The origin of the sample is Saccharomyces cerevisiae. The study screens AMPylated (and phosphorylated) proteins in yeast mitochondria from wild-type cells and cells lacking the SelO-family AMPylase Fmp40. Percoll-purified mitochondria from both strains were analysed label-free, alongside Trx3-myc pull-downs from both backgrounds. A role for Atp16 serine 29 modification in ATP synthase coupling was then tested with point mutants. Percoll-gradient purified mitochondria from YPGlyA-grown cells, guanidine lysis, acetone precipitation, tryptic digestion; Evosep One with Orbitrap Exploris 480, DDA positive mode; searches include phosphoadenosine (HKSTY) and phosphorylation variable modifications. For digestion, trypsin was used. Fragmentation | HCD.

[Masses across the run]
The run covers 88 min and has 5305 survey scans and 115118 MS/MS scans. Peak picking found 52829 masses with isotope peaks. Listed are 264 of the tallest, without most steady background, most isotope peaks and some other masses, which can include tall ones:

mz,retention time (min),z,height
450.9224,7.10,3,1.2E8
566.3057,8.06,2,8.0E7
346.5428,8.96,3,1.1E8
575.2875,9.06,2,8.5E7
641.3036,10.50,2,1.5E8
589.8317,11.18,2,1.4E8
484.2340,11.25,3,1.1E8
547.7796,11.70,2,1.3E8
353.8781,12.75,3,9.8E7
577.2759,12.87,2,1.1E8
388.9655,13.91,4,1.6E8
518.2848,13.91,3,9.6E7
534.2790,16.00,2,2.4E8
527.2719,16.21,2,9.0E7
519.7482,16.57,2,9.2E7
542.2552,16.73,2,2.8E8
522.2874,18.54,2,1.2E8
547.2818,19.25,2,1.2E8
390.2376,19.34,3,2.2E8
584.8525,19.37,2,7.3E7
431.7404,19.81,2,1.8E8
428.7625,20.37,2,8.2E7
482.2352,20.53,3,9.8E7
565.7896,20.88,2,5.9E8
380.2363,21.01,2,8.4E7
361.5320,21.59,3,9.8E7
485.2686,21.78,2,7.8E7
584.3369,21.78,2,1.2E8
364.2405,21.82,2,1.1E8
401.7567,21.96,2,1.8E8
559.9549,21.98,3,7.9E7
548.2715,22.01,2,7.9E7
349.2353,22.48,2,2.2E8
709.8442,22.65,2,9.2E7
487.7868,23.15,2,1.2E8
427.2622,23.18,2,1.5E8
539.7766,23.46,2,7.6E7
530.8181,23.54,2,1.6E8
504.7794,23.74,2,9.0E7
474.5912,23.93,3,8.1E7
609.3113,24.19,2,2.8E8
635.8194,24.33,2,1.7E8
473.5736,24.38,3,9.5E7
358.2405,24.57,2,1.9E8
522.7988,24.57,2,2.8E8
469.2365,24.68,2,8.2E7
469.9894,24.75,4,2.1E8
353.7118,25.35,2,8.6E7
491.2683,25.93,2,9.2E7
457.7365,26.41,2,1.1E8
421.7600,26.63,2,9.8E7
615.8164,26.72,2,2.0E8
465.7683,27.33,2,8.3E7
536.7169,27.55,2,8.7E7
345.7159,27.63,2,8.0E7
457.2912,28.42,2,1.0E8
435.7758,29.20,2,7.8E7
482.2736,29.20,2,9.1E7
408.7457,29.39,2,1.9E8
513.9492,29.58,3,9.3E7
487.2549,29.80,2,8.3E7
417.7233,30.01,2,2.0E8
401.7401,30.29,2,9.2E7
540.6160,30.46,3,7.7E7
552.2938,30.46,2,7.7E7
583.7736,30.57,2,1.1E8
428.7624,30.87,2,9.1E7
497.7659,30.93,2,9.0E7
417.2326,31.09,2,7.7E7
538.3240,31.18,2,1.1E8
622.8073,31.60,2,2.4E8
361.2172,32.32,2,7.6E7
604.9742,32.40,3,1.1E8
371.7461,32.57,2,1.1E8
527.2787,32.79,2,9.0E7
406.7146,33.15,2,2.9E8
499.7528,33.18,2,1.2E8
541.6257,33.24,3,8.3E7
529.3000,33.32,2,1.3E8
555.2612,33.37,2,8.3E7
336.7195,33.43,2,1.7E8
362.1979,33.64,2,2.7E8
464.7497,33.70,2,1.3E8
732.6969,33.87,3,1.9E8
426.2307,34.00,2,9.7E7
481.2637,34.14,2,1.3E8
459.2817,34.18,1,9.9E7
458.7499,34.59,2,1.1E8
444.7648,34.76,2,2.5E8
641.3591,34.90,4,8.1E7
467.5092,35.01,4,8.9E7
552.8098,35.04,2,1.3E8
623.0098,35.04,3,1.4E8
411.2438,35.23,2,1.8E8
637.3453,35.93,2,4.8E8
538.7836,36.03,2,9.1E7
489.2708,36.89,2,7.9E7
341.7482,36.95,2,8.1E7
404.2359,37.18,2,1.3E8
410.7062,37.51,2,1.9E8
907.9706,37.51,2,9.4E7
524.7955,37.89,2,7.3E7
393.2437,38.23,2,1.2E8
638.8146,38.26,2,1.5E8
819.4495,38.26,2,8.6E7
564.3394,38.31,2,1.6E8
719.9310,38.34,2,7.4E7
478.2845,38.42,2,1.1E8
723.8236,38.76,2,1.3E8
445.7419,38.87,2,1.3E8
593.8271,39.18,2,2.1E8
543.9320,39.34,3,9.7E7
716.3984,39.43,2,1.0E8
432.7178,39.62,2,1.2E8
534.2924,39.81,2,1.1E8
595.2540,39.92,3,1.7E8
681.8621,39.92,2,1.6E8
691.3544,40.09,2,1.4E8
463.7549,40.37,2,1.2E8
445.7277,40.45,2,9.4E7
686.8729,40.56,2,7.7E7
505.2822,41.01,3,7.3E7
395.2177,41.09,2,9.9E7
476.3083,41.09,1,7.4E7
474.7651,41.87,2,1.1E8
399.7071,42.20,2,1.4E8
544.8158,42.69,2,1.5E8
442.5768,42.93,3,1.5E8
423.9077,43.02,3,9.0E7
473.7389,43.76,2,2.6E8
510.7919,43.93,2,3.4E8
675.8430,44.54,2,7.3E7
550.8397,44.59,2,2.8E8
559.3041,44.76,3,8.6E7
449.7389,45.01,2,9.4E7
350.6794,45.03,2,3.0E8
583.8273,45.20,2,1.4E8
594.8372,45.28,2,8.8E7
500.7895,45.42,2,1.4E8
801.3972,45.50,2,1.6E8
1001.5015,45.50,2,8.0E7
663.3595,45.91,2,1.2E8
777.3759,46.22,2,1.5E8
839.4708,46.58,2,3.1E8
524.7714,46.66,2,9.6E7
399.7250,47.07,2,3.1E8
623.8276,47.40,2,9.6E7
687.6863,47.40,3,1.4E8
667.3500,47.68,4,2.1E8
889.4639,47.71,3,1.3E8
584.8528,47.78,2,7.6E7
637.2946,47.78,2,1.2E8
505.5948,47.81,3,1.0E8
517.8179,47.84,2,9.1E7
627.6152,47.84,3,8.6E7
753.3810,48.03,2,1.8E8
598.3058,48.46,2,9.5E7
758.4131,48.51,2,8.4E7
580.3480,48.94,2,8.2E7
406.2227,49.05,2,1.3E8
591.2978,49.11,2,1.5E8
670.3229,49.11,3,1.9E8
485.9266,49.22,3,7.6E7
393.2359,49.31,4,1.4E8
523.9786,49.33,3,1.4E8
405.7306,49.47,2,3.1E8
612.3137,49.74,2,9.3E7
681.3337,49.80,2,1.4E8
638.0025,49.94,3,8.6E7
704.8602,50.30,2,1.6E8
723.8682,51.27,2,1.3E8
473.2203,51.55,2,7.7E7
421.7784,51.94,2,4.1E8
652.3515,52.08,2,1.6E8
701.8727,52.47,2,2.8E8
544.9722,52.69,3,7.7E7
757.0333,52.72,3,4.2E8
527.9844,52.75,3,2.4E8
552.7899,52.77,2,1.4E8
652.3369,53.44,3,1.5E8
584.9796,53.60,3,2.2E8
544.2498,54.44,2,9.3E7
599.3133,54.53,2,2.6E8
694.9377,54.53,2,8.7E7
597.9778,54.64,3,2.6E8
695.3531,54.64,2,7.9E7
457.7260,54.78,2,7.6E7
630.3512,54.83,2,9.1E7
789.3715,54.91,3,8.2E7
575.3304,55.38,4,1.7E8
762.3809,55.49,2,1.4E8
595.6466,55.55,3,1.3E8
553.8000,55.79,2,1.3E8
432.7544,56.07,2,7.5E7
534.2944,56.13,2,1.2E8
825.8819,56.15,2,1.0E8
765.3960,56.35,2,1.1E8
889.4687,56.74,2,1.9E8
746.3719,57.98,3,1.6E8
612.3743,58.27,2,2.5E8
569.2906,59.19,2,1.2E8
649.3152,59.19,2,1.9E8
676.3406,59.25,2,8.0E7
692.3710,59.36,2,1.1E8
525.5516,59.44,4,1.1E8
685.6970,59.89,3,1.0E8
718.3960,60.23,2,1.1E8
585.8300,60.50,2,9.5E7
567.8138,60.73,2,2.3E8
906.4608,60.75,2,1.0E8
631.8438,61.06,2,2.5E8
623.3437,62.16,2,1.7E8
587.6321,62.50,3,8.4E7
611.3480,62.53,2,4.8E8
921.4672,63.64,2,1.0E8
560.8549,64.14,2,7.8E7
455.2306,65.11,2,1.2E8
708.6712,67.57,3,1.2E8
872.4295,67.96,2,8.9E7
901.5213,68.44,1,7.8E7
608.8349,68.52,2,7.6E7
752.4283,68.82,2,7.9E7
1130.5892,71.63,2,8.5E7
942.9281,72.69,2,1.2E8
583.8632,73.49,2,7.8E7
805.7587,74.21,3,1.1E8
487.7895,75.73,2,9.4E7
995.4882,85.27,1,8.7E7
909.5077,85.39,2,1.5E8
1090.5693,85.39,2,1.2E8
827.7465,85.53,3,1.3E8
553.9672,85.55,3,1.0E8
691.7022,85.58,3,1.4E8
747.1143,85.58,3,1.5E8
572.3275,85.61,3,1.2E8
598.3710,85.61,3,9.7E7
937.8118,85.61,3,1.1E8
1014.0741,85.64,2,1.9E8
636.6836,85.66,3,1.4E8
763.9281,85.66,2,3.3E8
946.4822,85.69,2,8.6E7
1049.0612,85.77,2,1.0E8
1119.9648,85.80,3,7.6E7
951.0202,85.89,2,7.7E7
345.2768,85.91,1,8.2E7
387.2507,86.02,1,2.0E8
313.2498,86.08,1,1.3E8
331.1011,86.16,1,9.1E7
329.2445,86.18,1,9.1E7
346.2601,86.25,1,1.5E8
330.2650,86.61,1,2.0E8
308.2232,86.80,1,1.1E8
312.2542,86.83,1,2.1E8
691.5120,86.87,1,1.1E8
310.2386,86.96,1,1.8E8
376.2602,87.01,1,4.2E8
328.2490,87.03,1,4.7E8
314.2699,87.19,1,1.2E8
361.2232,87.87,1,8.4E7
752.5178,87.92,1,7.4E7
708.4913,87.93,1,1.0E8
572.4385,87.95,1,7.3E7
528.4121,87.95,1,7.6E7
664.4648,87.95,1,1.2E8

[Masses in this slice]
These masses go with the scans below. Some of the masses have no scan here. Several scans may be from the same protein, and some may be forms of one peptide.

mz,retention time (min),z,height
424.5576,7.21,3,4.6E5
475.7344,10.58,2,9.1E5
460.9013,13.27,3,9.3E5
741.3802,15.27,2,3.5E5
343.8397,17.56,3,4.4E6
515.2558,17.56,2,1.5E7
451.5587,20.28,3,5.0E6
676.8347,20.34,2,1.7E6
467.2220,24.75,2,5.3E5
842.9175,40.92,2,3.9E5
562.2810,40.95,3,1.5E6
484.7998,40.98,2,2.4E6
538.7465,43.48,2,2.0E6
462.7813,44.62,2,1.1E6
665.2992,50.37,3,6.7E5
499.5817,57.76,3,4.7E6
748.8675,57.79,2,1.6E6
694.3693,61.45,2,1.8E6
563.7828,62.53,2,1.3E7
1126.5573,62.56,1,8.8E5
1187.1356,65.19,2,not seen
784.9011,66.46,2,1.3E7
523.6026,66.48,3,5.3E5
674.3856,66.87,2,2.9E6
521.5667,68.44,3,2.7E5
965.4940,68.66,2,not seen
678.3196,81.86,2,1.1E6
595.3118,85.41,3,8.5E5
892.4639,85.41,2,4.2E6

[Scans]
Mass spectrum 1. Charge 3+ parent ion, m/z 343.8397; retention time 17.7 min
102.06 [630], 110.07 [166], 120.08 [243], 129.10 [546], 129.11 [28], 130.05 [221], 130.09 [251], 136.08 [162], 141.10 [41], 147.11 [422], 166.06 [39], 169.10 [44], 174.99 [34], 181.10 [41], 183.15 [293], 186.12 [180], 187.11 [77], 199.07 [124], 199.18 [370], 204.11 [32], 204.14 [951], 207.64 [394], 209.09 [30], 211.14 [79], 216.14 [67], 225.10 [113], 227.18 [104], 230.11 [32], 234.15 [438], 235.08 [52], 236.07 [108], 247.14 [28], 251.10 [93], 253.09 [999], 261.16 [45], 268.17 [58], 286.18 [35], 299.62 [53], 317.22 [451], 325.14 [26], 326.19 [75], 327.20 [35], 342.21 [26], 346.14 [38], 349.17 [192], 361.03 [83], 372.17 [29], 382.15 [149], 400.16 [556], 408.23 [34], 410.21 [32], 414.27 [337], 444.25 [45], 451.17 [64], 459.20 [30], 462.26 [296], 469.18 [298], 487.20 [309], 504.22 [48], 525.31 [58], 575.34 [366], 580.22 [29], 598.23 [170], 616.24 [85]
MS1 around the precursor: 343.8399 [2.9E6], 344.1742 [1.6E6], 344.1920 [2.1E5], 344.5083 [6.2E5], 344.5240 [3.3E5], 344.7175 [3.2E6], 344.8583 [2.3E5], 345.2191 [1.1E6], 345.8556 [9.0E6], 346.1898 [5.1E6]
Annotation:
253.09 b2+
204.14 y2+
102.06 imm E
400.16 b3+
129.10 y1-H2O+
317.22 y3+
147.11 y1+
207.64 y4++
414.27 y4+
487.20 b4+
469.18 b4-H2O+
183.15 int. PL-CO
130.09 y1-NH3+
120.08 imm F
186.12 y2-H2O+
598.23 b5-H2O+
110.07 imm H
382.15 b3-H2O+
225.10 a2+
616.24 b5+
211.14 int. PL
187.11 y2-NH3+
268.17 int. PLG
525.31 y5-H2O+
299.62 b5-H2O++
235.08 b2-H2O+
459.20 a4+
372.17 a3+
Best candidate: DHFSEPLGK (secure, 99%)
Protein: Mitochondrial GTP/GDP carrier protein 1 (GGC1, P38988)

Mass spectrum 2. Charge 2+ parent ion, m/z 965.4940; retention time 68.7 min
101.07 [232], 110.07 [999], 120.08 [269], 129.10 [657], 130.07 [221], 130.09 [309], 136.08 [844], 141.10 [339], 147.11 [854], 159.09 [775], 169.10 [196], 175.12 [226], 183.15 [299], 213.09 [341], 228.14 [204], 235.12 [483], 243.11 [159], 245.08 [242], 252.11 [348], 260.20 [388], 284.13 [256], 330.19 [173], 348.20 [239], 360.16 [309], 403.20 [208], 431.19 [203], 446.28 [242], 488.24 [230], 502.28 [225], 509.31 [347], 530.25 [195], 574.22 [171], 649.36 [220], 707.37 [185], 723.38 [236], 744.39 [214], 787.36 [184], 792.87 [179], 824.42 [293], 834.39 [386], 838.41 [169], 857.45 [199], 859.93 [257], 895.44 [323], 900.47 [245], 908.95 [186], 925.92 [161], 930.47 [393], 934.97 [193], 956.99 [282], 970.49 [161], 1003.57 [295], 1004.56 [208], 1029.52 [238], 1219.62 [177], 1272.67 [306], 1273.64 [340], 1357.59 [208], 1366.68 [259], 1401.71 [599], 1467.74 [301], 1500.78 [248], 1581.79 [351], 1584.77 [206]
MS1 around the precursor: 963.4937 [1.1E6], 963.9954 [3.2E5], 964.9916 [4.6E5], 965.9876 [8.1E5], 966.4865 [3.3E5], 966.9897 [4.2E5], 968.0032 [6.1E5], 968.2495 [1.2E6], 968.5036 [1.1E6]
Annotation:
110.07 imm H
147.11 y1+
136.08 imm Y
159.09 imm W
129.10 y1-H2O+
930.47 b8+
260.20 y2+
1581.79 y12+
130.09 y1-NH3+
1467.74 y11+
183.15 a2+
120.08 imm F
1366.68 y10+
859.93 y13++
900.47 y6+
446.28 y3+
348.20 b3+
1029.52 b9+
101.07 imm Q
1219.62 y9+
330.19 b3-H2O+
Best candidate: LPHNTFGYVYYQWLK picked at isotope +1 (secure, 99%)
Protein: Ubiquinone biosynthesis protein COQ4, mitochondrial (COQ4, O13525)

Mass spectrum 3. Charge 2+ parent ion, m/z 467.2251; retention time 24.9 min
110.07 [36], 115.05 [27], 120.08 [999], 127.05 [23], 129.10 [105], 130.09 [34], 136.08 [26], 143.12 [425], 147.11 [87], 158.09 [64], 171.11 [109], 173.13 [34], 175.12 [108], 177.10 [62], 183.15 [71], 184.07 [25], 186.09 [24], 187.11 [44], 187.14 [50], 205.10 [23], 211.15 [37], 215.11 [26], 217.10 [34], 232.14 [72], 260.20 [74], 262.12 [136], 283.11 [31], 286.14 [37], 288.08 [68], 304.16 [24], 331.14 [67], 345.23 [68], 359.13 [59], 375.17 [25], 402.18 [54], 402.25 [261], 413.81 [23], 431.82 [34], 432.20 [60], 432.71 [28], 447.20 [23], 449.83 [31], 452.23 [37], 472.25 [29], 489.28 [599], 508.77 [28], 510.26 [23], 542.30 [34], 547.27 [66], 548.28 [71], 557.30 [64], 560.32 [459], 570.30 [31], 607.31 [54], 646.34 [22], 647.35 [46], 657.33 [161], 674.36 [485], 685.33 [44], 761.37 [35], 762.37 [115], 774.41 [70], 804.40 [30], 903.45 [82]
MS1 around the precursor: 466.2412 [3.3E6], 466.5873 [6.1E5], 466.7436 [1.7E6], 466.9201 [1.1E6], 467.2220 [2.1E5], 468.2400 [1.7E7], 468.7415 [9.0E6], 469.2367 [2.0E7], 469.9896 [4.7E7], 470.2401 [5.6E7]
Annotation:
120.08 imm F
129.10 y1-H2O+
147.11 y1+
607.31 y5+
130.09 y1-NH3+
804.40 y7-H2O+
304.16 y5++
510.26 y4+
Best candidate: (-17.03)-QTNPESFK (favoured, 70%)
Protein: Mitochondrial GTP/GDP carrier protein 1 (GGC1, P38988), if the peptide is right

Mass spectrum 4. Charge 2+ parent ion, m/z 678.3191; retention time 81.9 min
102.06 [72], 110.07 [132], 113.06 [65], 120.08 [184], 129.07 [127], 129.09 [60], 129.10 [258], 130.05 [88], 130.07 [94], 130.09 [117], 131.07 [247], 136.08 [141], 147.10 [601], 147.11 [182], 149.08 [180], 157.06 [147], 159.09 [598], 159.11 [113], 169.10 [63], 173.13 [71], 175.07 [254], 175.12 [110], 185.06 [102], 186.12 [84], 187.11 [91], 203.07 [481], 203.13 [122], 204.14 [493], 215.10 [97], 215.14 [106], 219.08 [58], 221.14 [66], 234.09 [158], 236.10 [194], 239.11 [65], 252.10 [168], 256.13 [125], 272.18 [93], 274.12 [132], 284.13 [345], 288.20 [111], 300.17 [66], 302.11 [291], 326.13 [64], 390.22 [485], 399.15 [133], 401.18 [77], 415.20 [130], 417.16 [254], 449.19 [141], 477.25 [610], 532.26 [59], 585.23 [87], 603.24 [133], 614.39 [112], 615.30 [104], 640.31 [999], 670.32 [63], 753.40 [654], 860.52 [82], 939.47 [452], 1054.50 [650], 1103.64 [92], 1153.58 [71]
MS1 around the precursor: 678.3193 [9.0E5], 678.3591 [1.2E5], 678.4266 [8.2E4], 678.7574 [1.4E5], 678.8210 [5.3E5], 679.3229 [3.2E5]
Annotation:
640.31 y5+
753.40 y6+
1054.50 y8+
477.25 y4+
159.09 imm W
204.14 y2+
390.22 y3+
203.07 b2+
939.47 y7+
284.13 b3-H2O+
129.10 y1-H2O+
417.16 b4+
175.07 a2+
147.11 y1+
136.08 imm Y
399.15 b4-H2O+
603.24 b5+
274.12 int. SW
415.20 int. DWI
130.09 y1-NH3+
185.06 b2-H2O+
215.10 int. VD
272.18 int. WI-CO
187.11 y2-NH3+
585.23 b5-H2O+
186.12 y2-H2O+
401.18 int. VDW
1153.58 y9+
300.17 int. WI
Best candidate: N(+0.98)SVDWIYSWGK (secure, 99%)
Protein: MICOS complex subunit MIC12 (MIC12, P38341)

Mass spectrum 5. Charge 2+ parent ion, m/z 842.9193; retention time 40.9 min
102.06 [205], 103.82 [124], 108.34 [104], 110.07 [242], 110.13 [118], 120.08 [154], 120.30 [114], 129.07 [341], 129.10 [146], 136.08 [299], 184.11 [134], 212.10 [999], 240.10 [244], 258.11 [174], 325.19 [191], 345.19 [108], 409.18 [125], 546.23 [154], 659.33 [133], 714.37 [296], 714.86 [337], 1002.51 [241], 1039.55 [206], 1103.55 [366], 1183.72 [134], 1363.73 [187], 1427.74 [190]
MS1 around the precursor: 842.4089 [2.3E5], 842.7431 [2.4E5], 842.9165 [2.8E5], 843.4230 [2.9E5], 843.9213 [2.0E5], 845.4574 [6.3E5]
Annotation:
1103.55 y9+
714.37 y12++
240.10 b2-H2O+
110.07 imm H
1002.51 y8+
1039.55 y9-CH4SO+
102.06 a1+
325.19 int. PNI
1427.74 y12+
1363.73 y12-CH4SO+
258.11 b2+
546.23 y4+
129.10 y1-H2O+
659.33 y5+
409.18 y3+
Best candidate: EQPNITTEILHM(+15.99)DK (probable, 90%)
Protein: Ubiquinone biosynthesis protein COQ4, mitochondrial (COQ4, O13525)

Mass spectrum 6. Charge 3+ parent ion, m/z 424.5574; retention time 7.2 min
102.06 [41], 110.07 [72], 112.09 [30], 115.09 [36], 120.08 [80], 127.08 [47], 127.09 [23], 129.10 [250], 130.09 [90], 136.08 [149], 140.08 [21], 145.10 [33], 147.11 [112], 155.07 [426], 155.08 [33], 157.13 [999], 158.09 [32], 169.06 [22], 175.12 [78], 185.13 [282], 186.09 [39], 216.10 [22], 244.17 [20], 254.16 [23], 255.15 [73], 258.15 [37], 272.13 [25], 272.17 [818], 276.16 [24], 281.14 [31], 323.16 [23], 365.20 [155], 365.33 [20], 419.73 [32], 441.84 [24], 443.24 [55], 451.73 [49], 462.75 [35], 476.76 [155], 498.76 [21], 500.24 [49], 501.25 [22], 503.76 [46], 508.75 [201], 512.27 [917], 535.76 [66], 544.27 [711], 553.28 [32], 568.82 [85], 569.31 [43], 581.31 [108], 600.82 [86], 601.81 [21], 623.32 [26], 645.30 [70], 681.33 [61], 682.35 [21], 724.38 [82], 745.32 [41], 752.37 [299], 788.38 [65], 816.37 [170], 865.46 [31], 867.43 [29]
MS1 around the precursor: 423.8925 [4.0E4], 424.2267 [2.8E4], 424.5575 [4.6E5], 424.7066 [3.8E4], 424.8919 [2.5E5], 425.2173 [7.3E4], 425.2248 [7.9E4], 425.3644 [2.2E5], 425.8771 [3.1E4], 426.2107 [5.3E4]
Annotation:
157.13 a2+
512.27 y9-CH4SO++
272.17 y2+
544.27 y9++
185.13 b2+
508.75 y8++
476.76 y8-CH4SO++
581.31 y5-CH4SO+
600.82 y10++
568.82 y10-CH4SO++
175.12 y1+
255.15 y2-NH3+
645.30 y5+
535.76 y9-NH3++
443.24 int. ANTR
451.73 y7++
500.24 y8-NH3++
102.06 imm E
186.09 int. AN
419.73 y7-CH4SO++
158.09 y1-NH3+
112.09 imm R-NH3
254.16 y2-H2O+
323.16 y5++
216.10 int. NT
Best candidate: ALANTRPM(+15.99)EPR (secure, 99%)
Protein: Ubiquinone biosynthesis protein COQ4, mitochondrial (COQ4, O13525)

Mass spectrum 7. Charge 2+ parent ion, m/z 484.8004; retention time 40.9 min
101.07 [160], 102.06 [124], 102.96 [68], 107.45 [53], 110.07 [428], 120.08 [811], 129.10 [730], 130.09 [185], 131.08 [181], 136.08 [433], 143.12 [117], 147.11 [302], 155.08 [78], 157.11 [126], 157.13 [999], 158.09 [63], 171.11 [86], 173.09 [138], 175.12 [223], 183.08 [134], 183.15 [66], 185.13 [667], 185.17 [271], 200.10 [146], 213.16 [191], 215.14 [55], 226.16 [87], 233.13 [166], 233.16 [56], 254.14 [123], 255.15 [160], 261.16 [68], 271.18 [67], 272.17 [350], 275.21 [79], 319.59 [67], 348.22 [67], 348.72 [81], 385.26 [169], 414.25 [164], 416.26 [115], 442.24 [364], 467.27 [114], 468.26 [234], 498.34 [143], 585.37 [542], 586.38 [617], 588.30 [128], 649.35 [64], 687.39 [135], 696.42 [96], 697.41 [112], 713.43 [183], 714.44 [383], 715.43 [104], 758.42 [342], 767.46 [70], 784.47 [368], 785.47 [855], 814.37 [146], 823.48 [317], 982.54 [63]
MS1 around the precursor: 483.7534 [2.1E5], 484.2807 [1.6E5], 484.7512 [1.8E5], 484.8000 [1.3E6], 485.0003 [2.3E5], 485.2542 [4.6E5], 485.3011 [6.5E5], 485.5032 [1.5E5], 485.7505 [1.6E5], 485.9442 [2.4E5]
Annotation:
157.13 a2+
185.13 b2+
585.37 y5+
784.47 y7+
272.17 y2+
175.12 y1+
713.43 y6+
385.26 y3+
255.15 y2-NH3+
101.07 imm Q
498.34 y4+
157.11 y1-H2O+
158.09 y1-NH3+
Best candidate: ALAQSLIPR (secure, 99%)
Protein: Mitochondrial GTP/GDP carrier protein 1 (GGC1, P38988)

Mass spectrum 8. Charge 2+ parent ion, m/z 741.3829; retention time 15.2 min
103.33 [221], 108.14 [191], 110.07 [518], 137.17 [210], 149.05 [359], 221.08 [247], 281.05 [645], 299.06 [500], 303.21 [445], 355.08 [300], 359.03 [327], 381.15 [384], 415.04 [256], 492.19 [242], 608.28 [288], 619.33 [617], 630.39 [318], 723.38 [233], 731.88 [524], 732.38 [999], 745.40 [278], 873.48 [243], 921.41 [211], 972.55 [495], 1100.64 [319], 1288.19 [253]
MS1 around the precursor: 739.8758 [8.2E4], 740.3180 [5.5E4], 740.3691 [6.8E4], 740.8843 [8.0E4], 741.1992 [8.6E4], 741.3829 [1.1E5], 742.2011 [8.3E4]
Annotation:
732.38 precursor-NH3++
619.33 y10++
731.88 precursor-H2O++
110.07 imm H
972.55 y8+
303.21 y2+
381.15 b3+
630.39 y5+
608.28 b5+
873.48 y7+
492.19 b4-NH3+
Best candidate: QDHQVQDLVDRK picked at isotope +1 (secure, 99%)
Protein: MICOS complex subunit MIC12 (MIC12, P38341)

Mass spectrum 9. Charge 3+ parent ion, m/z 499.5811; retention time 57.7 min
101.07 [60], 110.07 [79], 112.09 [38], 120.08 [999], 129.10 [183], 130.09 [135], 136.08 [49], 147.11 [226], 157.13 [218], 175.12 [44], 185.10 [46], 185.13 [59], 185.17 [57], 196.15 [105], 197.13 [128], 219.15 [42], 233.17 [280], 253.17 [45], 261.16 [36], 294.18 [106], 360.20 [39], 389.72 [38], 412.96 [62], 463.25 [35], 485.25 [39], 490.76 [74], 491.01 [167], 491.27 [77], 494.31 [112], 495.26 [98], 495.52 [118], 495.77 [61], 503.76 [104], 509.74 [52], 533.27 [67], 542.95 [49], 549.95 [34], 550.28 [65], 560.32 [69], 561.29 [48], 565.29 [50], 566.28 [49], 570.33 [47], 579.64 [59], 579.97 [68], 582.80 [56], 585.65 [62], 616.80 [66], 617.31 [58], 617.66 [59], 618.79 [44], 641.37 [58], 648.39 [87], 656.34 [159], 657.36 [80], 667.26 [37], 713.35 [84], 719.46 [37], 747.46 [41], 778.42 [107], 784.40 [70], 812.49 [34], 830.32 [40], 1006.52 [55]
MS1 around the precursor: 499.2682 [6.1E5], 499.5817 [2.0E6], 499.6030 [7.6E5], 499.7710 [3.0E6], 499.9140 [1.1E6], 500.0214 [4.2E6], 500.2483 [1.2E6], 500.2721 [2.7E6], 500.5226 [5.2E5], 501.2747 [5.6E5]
Annotation:
120.08 imm F
233.17 a2+
147.11 y1+
129.10 y1-H2O+
130.09 y1-NH3+
778.42 y6+
294.18 y2+
503.76 y8++
495.26 int. AYIF
713.35 int. PMHAYI
110.07 imm H
641.37 y5+
1006.52 y8+
136.08 imm Y
570.33 y4+
618.79 y10++
485.25 int. HAYI
389.72 y6++
261.16 b2+
Best candidate: FIDDPMHAYIFK (secure, 99%)
Protein: Ubiquinone biosynthesis protein COQ4, mitochondrial (COQ4, O13525)

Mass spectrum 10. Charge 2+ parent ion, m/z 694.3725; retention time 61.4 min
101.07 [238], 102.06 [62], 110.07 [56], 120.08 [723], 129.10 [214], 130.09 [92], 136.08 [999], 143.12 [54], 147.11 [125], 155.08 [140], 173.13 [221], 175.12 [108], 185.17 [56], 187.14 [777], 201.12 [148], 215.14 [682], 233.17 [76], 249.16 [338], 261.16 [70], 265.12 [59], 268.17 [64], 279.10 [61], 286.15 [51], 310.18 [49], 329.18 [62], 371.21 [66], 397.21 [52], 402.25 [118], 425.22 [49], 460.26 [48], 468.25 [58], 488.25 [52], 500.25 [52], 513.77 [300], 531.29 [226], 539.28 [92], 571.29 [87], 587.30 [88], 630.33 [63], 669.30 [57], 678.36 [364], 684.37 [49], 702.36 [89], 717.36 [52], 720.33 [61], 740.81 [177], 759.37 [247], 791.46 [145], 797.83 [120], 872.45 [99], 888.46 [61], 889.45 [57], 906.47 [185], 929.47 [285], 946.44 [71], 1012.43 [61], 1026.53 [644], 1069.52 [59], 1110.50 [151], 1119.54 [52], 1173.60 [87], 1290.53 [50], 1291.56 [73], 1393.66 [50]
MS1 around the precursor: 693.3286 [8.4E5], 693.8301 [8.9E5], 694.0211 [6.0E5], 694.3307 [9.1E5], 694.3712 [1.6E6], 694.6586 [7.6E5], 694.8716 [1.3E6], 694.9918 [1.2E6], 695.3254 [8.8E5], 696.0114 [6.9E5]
Annotation:
136.08 imm Y
187.14 a2+
120.08 imm F
215.14 b2+
1026.53 y10+
513.77 y10++
929.47 y9+
759.37 y7+
129.10 y1-H2O+
155.08 int. PG
147.11 y1+
872.45 y8+
130.09 y1-NH3+
539.28 y5+
587.30 y11++
1173.60 y11+
233.17 int. LF-CO
261.16 int. LF
268.17 int. PGL
468.25 y4+
397.21 y3+
488.25 int. PGLGY
310.18 y2+
Best candidate: TLFPGLGYAASYK (secure, 99%)
Protein: Mitochondrial GTP/GDP carrier protein 1 (GGC1, P38988)

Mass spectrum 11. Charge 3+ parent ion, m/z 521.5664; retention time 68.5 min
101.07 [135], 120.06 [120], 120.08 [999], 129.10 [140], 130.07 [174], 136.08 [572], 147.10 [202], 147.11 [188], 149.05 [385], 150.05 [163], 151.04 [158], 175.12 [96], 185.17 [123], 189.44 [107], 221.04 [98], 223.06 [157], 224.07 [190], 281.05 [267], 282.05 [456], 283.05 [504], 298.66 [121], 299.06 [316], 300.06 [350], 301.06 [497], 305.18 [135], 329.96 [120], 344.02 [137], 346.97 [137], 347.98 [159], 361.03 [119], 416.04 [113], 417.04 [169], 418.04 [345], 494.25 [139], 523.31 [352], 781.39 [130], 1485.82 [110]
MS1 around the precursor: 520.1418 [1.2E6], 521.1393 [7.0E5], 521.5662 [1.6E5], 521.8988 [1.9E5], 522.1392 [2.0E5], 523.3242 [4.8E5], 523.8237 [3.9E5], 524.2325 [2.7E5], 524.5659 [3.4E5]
Annotation: nothing assigned
Best candidate: none found

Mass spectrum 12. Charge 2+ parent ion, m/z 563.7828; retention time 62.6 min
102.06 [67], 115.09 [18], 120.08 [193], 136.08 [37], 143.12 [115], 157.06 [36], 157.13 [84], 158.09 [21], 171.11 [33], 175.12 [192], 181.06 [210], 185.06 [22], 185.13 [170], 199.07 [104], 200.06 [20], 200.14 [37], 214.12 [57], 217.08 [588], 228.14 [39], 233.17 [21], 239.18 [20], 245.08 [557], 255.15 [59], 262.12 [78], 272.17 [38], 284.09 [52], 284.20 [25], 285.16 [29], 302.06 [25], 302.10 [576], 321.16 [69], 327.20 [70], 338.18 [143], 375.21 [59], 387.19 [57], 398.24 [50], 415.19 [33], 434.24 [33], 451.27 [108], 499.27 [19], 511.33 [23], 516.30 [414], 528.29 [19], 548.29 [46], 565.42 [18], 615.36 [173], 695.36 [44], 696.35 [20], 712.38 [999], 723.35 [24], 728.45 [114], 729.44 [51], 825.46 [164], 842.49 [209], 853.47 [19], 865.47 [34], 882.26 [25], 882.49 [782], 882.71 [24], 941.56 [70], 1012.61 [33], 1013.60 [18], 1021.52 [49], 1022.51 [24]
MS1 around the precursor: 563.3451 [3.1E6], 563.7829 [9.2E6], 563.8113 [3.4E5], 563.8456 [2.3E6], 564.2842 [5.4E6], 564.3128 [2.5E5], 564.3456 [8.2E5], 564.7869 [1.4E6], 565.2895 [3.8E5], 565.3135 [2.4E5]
Annotation:
712.38 y5+
882.49 y7+
217.08 a2+
302.10 b3+
245.08 b2+
120.08 imm F
175.12 y1+
825.46 y6+
338.18 y2+
143.12 int. GL-CO
451.27 y3+
262.12 int. FN
321.16 y2-NH3+
102.06 imm E
375.21 int. LFN
284.09 b3-H2O+
548.29 y4-NH3+
695.36 y5-NH3+
228.14 int. NL
136.08 imm Y
200.14 int. NL-CO
171.11 int. GL
434.24 y3-NH3+
158.09 y1-NH3+
Best candidate: DEGLFNLYR (secure, 99%)
Protein: Mitochondrial GTP/GDP carrier protein 1 (GGC1, P38988)

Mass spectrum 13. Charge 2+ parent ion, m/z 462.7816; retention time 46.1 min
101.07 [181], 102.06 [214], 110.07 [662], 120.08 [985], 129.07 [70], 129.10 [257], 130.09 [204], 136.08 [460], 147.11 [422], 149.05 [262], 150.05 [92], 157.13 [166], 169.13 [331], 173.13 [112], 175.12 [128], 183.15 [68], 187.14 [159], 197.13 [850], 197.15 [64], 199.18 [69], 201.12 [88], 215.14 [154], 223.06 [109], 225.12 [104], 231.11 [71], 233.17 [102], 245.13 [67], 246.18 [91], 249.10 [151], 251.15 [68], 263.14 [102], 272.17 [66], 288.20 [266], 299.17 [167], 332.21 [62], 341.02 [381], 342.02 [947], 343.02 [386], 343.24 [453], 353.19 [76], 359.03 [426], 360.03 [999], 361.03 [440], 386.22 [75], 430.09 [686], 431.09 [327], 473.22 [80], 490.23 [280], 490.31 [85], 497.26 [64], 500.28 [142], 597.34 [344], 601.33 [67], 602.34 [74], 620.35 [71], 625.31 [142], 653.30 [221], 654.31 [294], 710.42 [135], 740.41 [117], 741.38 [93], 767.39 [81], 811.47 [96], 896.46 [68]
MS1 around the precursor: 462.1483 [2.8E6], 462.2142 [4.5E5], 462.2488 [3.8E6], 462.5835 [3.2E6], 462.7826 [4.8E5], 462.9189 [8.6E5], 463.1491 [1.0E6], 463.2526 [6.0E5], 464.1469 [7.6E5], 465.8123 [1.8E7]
Annotation:
197.13 b2-H2O+
597.34 y5+
288.20 y2+
299.17 y5++
187.14 a2+
215.14 b2+
500.28 y4+
710.42 y6+
175.12 y1+
811.47 y7+
Best candidate: ITLPPDLR (secure, 99%)
Protein: Ubiquinone biosynthesis protein COQ4, mitochondrial (COQ4, O13525)

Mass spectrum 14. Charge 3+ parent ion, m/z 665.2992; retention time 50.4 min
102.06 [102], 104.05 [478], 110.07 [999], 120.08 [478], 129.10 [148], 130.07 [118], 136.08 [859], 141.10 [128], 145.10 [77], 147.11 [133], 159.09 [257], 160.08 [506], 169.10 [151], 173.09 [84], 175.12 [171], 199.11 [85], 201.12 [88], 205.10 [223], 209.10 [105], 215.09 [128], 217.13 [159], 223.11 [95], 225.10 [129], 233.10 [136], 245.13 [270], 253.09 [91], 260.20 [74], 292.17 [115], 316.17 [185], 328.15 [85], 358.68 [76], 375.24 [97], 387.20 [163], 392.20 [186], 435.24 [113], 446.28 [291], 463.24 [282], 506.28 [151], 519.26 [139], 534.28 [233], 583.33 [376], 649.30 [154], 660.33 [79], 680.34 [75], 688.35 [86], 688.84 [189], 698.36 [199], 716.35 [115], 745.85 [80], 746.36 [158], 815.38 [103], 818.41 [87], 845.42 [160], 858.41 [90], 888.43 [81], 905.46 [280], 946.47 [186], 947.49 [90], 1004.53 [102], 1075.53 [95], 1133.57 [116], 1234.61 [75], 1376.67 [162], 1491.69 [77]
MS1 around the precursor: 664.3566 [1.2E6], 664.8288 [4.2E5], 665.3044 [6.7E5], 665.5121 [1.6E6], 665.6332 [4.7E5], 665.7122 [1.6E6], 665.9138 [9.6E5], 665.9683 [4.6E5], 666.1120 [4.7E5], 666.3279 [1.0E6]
Annotation:
110.07 imm H
136.08 imm Y
120.08 imm F
446.28 y3+
159.09 imm W
129.10 y1-H2O+
233.10 b2-H2O+
147.11 y1+
716.35 y6-NH3+
815.38 y13++
223.11 a2+
358.68 y6-NH3++
260.20 y2+
Best candidate: YSNNGYFYDHDATWLK (probable, 90%)
Protein: MICOS complex subunit MIC12 (MIC12, P38341)

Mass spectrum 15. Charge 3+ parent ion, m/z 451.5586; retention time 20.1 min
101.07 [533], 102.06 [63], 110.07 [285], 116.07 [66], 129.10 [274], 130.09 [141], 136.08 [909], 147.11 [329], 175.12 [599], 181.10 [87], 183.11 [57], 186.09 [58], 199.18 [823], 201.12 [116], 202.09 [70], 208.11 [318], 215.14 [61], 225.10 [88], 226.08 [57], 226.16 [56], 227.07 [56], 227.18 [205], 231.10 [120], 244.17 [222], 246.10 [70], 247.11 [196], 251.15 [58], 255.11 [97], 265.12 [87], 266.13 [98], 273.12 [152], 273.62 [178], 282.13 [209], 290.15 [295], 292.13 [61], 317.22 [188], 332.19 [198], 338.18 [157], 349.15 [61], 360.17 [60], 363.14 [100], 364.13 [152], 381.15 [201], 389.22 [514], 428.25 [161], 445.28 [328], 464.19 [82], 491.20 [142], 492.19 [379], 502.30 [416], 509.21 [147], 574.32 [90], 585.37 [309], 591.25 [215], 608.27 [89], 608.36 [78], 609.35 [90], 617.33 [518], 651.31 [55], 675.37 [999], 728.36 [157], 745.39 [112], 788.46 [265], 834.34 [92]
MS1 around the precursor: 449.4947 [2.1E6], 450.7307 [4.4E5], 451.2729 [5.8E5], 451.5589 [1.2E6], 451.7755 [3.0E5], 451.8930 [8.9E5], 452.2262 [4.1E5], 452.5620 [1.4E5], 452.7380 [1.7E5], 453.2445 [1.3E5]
Annotation:
175.12 y1+
101.07 a1+
617.33 y5+
389.22 y3+
502.30 y4+
492.19 b4-NH3+
290.15 y2+
110.07 imm H
591.25 b5-NH3+
381.15 b3+
728.36 y6-NH3+
273.12 y2-NH3+
364.13 b3-NH3+
509.21 b4+
491.20 b4-H2O+
745.39 y6+
363.14 b3-H2O+
255.11 b4++
834.34 b7-NH3+
246.10 b4-H2O++
226.08 b2-H2O+
227.07 b2-NH3+
Best candidate: QDHQVQDLVDR (secure, 99%)
Protein: MICOS complex subunit MIC12 (MIC12, P38341)

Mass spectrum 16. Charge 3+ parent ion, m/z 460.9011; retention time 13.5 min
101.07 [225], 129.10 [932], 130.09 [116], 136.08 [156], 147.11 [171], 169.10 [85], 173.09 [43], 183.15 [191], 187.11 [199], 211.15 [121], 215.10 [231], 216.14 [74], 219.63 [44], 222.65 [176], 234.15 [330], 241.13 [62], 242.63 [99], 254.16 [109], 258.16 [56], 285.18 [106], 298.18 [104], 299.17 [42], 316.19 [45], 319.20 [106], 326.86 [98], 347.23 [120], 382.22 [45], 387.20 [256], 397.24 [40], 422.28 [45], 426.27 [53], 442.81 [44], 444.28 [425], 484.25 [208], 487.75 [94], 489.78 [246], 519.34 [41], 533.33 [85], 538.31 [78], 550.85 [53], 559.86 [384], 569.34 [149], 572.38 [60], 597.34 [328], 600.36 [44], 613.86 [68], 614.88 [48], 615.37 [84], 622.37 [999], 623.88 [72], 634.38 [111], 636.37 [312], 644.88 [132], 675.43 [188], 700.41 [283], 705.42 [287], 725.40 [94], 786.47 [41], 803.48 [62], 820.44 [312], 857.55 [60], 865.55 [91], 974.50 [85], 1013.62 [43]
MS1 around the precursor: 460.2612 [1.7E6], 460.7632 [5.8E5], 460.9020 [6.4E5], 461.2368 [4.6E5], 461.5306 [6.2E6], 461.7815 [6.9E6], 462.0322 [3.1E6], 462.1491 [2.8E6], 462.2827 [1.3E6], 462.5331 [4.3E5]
Annotation:
129.10 y1-H2O+
187.11 b2+
147.11 y1+
136.08 imm Y
130.09 y1-NH3+
487.75 y8++
169.10 b2-H2O+
974.50 y8+
216.14 a3+
Best candidate: VSGYPMKENEVK (probable, 90%)
Protein: tRNA threonylcarbamoyladenosine dehydratase 1 (TCD1, P38756)
Apparently also in the isolation window: VDATTITAK [z=2] - b2+ 215.10, y3+ 319.20, y5+ 533.33, y6+ 634.38, y7+ 705.42, y8+ 820.44

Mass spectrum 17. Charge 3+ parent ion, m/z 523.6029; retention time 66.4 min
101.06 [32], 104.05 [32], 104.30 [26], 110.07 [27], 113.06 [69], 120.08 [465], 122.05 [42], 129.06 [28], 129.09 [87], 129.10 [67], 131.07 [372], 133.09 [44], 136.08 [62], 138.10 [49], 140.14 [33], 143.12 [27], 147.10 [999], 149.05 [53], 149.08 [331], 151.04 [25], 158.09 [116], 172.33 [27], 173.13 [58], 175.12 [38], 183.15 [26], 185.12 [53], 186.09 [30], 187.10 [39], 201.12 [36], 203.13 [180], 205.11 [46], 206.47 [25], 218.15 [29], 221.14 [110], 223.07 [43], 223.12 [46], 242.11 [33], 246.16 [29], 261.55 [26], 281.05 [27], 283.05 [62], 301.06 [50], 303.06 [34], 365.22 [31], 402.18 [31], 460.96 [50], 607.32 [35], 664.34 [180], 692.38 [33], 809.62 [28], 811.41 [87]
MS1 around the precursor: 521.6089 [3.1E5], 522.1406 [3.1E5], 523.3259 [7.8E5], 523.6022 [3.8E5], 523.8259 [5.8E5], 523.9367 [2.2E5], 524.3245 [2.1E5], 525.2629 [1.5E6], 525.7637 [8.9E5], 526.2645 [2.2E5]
Annotation:
120.08 imm F
664.34 y7+
158.09 a2+
811.41 y8+
129.10 y1-H2O+
201.12 y2-NH3+
607.32 y6+
242.11 int. PGS
365.22 y3+
186.09 b2+
218.15 y2+
Best candidate: NAPGSFALFGGNAFAK (probable, 90%)
Protein: Mitochondrial GTP/GDP carrier protein 1 (GGC1, P38988)

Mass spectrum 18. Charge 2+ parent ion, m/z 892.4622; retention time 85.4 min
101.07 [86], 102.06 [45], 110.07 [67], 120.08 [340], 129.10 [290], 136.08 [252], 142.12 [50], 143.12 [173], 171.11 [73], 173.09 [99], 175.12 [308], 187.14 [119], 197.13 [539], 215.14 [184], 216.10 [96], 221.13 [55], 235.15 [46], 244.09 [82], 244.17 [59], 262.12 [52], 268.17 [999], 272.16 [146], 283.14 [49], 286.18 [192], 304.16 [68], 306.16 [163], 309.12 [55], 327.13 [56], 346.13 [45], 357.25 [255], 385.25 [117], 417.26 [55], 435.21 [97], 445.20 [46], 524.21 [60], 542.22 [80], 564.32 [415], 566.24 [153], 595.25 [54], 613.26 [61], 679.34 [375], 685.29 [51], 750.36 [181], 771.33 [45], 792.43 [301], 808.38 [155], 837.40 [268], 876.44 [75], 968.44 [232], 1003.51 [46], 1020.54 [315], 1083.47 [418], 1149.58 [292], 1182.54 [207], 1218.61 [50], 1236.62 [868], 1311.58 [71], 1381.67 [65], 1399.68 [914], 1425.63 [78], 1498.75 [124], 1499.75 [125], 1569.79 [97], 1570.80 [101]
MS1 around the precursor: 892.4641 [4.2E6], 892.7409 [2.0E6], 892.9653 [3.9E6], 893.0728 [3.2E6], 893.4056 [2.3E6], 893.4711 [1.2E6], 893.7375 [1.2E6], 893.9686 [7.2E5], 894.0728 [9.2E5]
Annotation:
268.17 b3-H2O+
1399.68 y11+
1236.62 y10+
197.13 b2-H2O+
564.32 y4+
679.34 y5+
120.08 imm F
1020.54 y8+
175.12 y1+
792.43 y6+
1149.58 y9+
357.25 a4+
136.08 imm Y
286.18 b3+
215.14 b2+
143.12 int. AV-CO
272.16 int. TAV
1499.75 y12+ iso1
1498.75 y12+
187.14 a2+
385.25 b4+
1570.80 y13+ iso1
173.09 int. TA
1569.79 y13+
171.11 int. AV
304.16 y2+
1381.67 y11-H2O+
1218.61 y10-H2O+
1003.51 y8-NH3+
102.06 imm E
Best candidate: LTAVYSEEVLDFIER (secure, 99%)
Protein: tRNA threonylcarbamoyladenosine dehydratase 1 (TCD1, P38756)

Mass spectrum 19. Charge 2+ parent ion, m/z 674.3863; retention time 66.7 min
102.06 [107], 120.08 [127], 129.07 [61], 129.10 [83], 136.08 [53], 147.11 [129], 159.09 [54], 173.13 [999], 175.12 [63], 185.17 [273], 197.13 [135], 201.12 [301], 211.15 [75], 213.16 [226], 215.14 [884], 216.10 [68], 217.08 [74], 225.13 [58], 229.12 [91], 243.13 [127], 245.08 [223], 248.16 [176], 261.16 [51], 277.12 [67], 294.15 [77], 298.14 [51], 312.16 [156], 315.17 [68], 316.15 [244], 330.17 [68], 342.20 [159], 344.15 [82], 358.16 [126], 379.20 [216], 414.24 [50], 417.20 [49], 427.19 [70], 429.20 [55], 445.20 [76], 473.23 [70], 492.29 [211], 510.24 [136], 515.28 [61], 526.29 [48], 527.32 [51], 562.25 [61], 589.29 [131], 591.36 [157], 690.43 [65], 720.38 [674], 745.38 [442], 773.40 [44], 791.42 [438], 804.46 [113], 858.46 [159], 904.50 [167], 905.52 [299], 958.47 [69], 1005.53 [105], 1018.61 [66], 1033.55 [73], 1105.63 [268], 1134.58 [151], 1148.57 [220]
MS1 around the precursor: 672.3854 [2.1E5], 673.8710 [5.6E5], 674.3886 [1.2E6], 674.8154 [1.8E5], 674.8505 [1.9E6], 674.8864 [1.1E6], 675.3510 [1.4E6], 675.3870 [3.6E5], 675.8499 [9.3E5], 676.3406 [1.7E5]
Annotation:
215.14 a2+
905.52 y8+
1105.63 y10+
379.20 y3+
492.29 y4+
248.16 y2+
591.36 y5+
312.16 b3-H2O+
147.11 y1+
243.13 b2+
804.46 y7+
102.06 a1+
129.10 y1-H2O+
330.17 b3+
315.17 int. TNV
1018.61 y9+
690.43 y6+
225.13 b2-H2O+
414.24 int. TNVV
526.29 b5-H2O+
Best candidate: EISLTNVVLMTK (secure, 99%)
Protein: tRNA threonylcarbamoyladenosine dehydratase 1 (TCD1, P38756)
Apparently also in the isolation window: SLDELAPLMMTK [z=2] - b2+ 201.12, b3+ 316.15, y4+ 510.24, y6+ 720.38, y7+ 791.42, y8+ 904.50, y9+ 1033.55, y10+ 1148.57

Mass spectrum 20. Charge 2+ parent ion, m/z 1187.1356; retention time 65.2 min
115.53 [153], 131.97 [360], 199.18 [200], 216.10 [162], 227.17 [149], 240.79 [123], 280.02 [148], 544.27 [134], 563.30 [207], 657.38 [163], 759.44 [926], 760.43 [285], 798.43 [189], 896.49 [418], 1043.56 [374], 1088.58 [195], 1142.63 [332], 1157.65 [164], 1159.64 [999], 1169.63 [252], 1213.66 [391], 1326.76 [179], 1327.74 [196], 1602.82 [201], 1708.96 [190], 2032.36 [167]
Annotation:
896.49 y8+
1213.66 y11+
1043.56 y9+
1142.63 y10+
563.30 y5+
1602.82 y14+
199.18 a2+
798.43 b16-H2O++
1326.76 y12+
216.10 int. GSA
227.17 b2+
Best candidate: LLGSASAGIM(+15.99)EIAVFHPVDTISK picked at isotope +1 (probable, 90%)
Protein: Mitochondrial GTP/GDP carrier protein 1 (GGC1, P38988)

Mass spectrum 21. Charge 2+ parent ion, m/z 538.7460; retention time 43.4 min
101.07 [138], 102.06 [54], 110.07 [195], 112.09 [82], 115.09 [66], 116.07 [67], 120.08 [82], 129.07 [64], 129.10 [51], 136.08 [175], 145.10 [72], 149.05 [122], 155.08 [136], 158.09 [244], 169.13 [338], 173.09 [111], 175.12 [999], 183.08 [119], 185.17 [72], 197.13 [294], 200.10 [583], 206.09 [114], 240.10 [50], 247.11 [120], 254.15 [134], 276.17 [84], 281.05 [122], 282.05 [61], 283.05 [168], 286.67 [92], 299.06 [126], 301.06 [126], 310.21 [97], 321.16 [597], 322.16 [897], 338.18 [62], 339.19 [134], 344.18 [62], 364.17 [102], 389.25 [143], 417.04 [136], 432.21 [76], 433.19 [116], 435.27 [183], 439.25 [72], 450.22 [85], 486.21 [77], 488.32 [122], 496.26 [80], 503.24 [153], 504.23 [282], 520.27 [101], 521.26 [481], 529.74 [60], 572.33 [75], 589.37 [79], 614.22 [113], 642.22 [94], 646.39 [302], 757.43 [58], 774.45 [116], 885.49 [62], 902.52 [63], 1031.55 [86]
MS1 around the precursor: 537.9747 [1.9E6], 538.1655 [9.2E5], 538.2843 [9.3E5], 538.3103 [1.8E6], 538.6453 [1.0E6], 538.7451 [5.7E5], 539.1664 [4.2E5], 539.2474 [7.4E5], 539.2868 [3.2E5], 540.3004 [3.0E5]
Annotation:
175.12 y1+
158.09 y1-NH3+
110.07 imm H
435.27 y3+
136.08 imm Y
101.07 imm Q
247.11 a2+
614.22 a5+
642.22 b5+
286.67 y4++
120.08 imm F
112.09 imm R-NH3
572.33 y4+
344.18 y5++
529.74 precursor-H2O++
Best candidate: (-17.03)-QYDDHLFR (secure, 99%)
Protein: tRNA threonylcarbamoyladenosine dehydratase 1 (TCD1, P38756)

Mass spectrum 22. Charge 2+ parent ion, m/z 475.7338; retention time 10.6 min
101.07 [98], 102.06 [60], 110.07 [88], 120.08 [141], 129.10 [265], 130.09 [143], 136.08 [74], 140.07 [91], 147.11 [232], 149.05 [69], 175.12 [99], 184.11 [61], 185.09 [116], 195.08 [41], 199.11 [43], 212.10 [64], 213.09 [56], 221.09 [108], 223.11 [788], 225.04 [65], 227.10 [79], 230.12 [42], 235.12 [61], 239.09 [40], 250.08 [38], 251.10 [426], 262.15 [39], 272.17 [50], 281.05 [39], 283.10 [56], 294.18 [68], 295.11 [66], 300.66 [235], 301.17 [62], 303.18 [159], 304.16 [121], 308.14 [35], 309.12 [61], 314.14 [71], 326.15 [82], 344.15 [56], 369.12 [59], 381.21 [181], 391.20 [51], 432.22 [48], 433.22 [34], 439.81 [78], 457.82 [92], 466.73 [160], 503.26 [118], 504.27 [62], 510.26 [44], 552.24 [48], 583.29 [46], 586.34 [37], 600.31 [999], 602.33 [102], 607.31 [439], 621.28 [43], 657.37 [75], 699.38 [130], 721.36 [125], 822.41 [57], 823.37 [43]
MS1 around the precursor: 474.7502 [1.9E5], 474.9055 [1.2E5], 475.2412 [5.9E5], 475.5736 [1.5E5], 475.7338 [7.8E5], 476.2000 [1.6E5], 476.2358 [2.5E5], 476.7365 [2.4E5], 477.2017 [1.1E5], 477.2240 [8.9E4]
Annotation:
607.31 y5+
129.10 y1-H2O+
147.11 y1+
381.21 y3+
466.73 precursor-H2O++
130.09 y1-NH3+
120.08 imm F
721.36 y6+
304.16 y5++
101.07 a1+
326.15 b3-H2O+
314.14 int. PES
294.18 y2+
212.10 b2-H2O+
102.06 imm E
822.41 y7+
344.15 b3+
213.09 b2-NH3+
552.24 b5-H2O+
510.26 y4+
230.12 b2+
Best candidate: QTNPESFK (secure, 99%)
Protein: Mitochondrial GTP/GDP carrier protein 1 (GGC1, P38988)

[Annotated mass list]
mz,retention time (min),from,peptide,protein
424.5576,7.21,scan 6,ALANTRPM(+15.99)EPR,COQ4
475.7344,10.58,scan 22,QTNPESFK,GGC1
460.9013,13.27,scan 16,VSGYPMKENEVK,TCD1
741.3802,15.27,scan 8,QDHQVQDLVDRK picked at isotope +1,MIC12
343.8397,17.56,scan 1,DHFSEPLGK,GGC1
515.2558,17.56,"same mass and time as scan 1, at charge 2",DHFSEPLGK,GGC1
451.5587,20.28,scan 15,QDHQVQDLVDR,MIC12
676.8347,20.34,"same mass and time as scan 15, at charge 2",QDHQVQDLVDR,MIC12
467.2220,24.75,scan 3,(-17.03)-QTNPESFK (uncertain),"GGC1, if the peptide is right"
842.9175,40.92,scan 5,EQPNITTEILHM(+15.99)DK,COQ4
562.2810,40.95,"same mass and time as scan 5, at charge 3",EQPNITTEILHM(+15.99)DK,COQ4
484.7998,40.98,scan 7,ALAQSLIPR,GGC1
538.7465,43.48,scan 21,(-17.03)-QYDDHLFR,TCD1
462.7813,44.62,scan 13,ITLPPDLR,COQ4
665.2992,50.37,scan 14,YSNNGYFYDHDATWLK,MIC12
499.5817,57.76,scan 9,FIDDPMHAYIFK,COQ4
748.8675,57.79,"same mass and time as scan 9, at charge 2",FIDDPMHAYIFK,COQ4
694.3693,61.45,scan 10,TLFPGLGYAASYK,GGC1
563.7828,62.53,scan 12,DEGLFNLYR,GGC1
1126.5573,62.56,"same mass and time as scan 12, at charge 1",DEGLFNLYR,GGC1
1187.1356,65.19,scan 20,LLGSASAGIM(+15.99)EIAVFHPVDTISK picked at isotope +1,GGC1
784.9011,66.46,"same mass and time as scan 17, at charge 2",NAPGSFALFGGNAFAK,GGC1
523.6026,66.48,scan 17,NAPGSFALFGGNAFAK,GGC1
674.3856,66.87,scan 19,EISLTNVVLMTK,TCD1
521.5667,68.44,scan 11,unknown,-
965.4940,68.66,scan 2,LPHNTFGYVYYQWLK picked at isotope +1,COQ4
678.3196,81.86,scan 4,N(+0.98)SVDWIYSWGK,MIC12
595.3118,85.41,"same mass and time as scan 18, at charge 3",LTAVYSEEVLDFIER,TCD1
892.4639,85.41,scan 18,LTAVYSEEVLDFIER,TCD1

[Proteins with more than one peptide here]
- Scans 1, 7, 10, 12, 17, 20 and 22: 7 peptides of Mitochondrial GTP/GDP carrier protein 1 (GGC1, P38988). These scans cover residues 14-36, 58-66, 70-82, 147-154, 164-172, 181-196 and 285-293 of its 300 residues. Scan 3 may belong here too.
- Scans 2, 5, 6, 9 and 13: 5 peptides of Ubiquinone biosynthesis protein COQ4, mitochondrial (COQ4, O13525). These scans cover residues 73-83, 148-161, 165-179, 193-204 and 301-308 of its 335 residues.
- Scans 4, 8, 14 and 15: 4 peptides of MICOS complex subunit MIC12 (MIC12, P38341). These scans cover residues 29-56 and 95-105 of its 106 residues.
- Scans 16, 18, 19 and 21: 4 peptides of tRNA threonylcarbamoyladenosine dehydratase 1 (TCD1, P38756). These scans cover residues 47-54, 301-312, 378-389 and 406-420 of its 429 residues.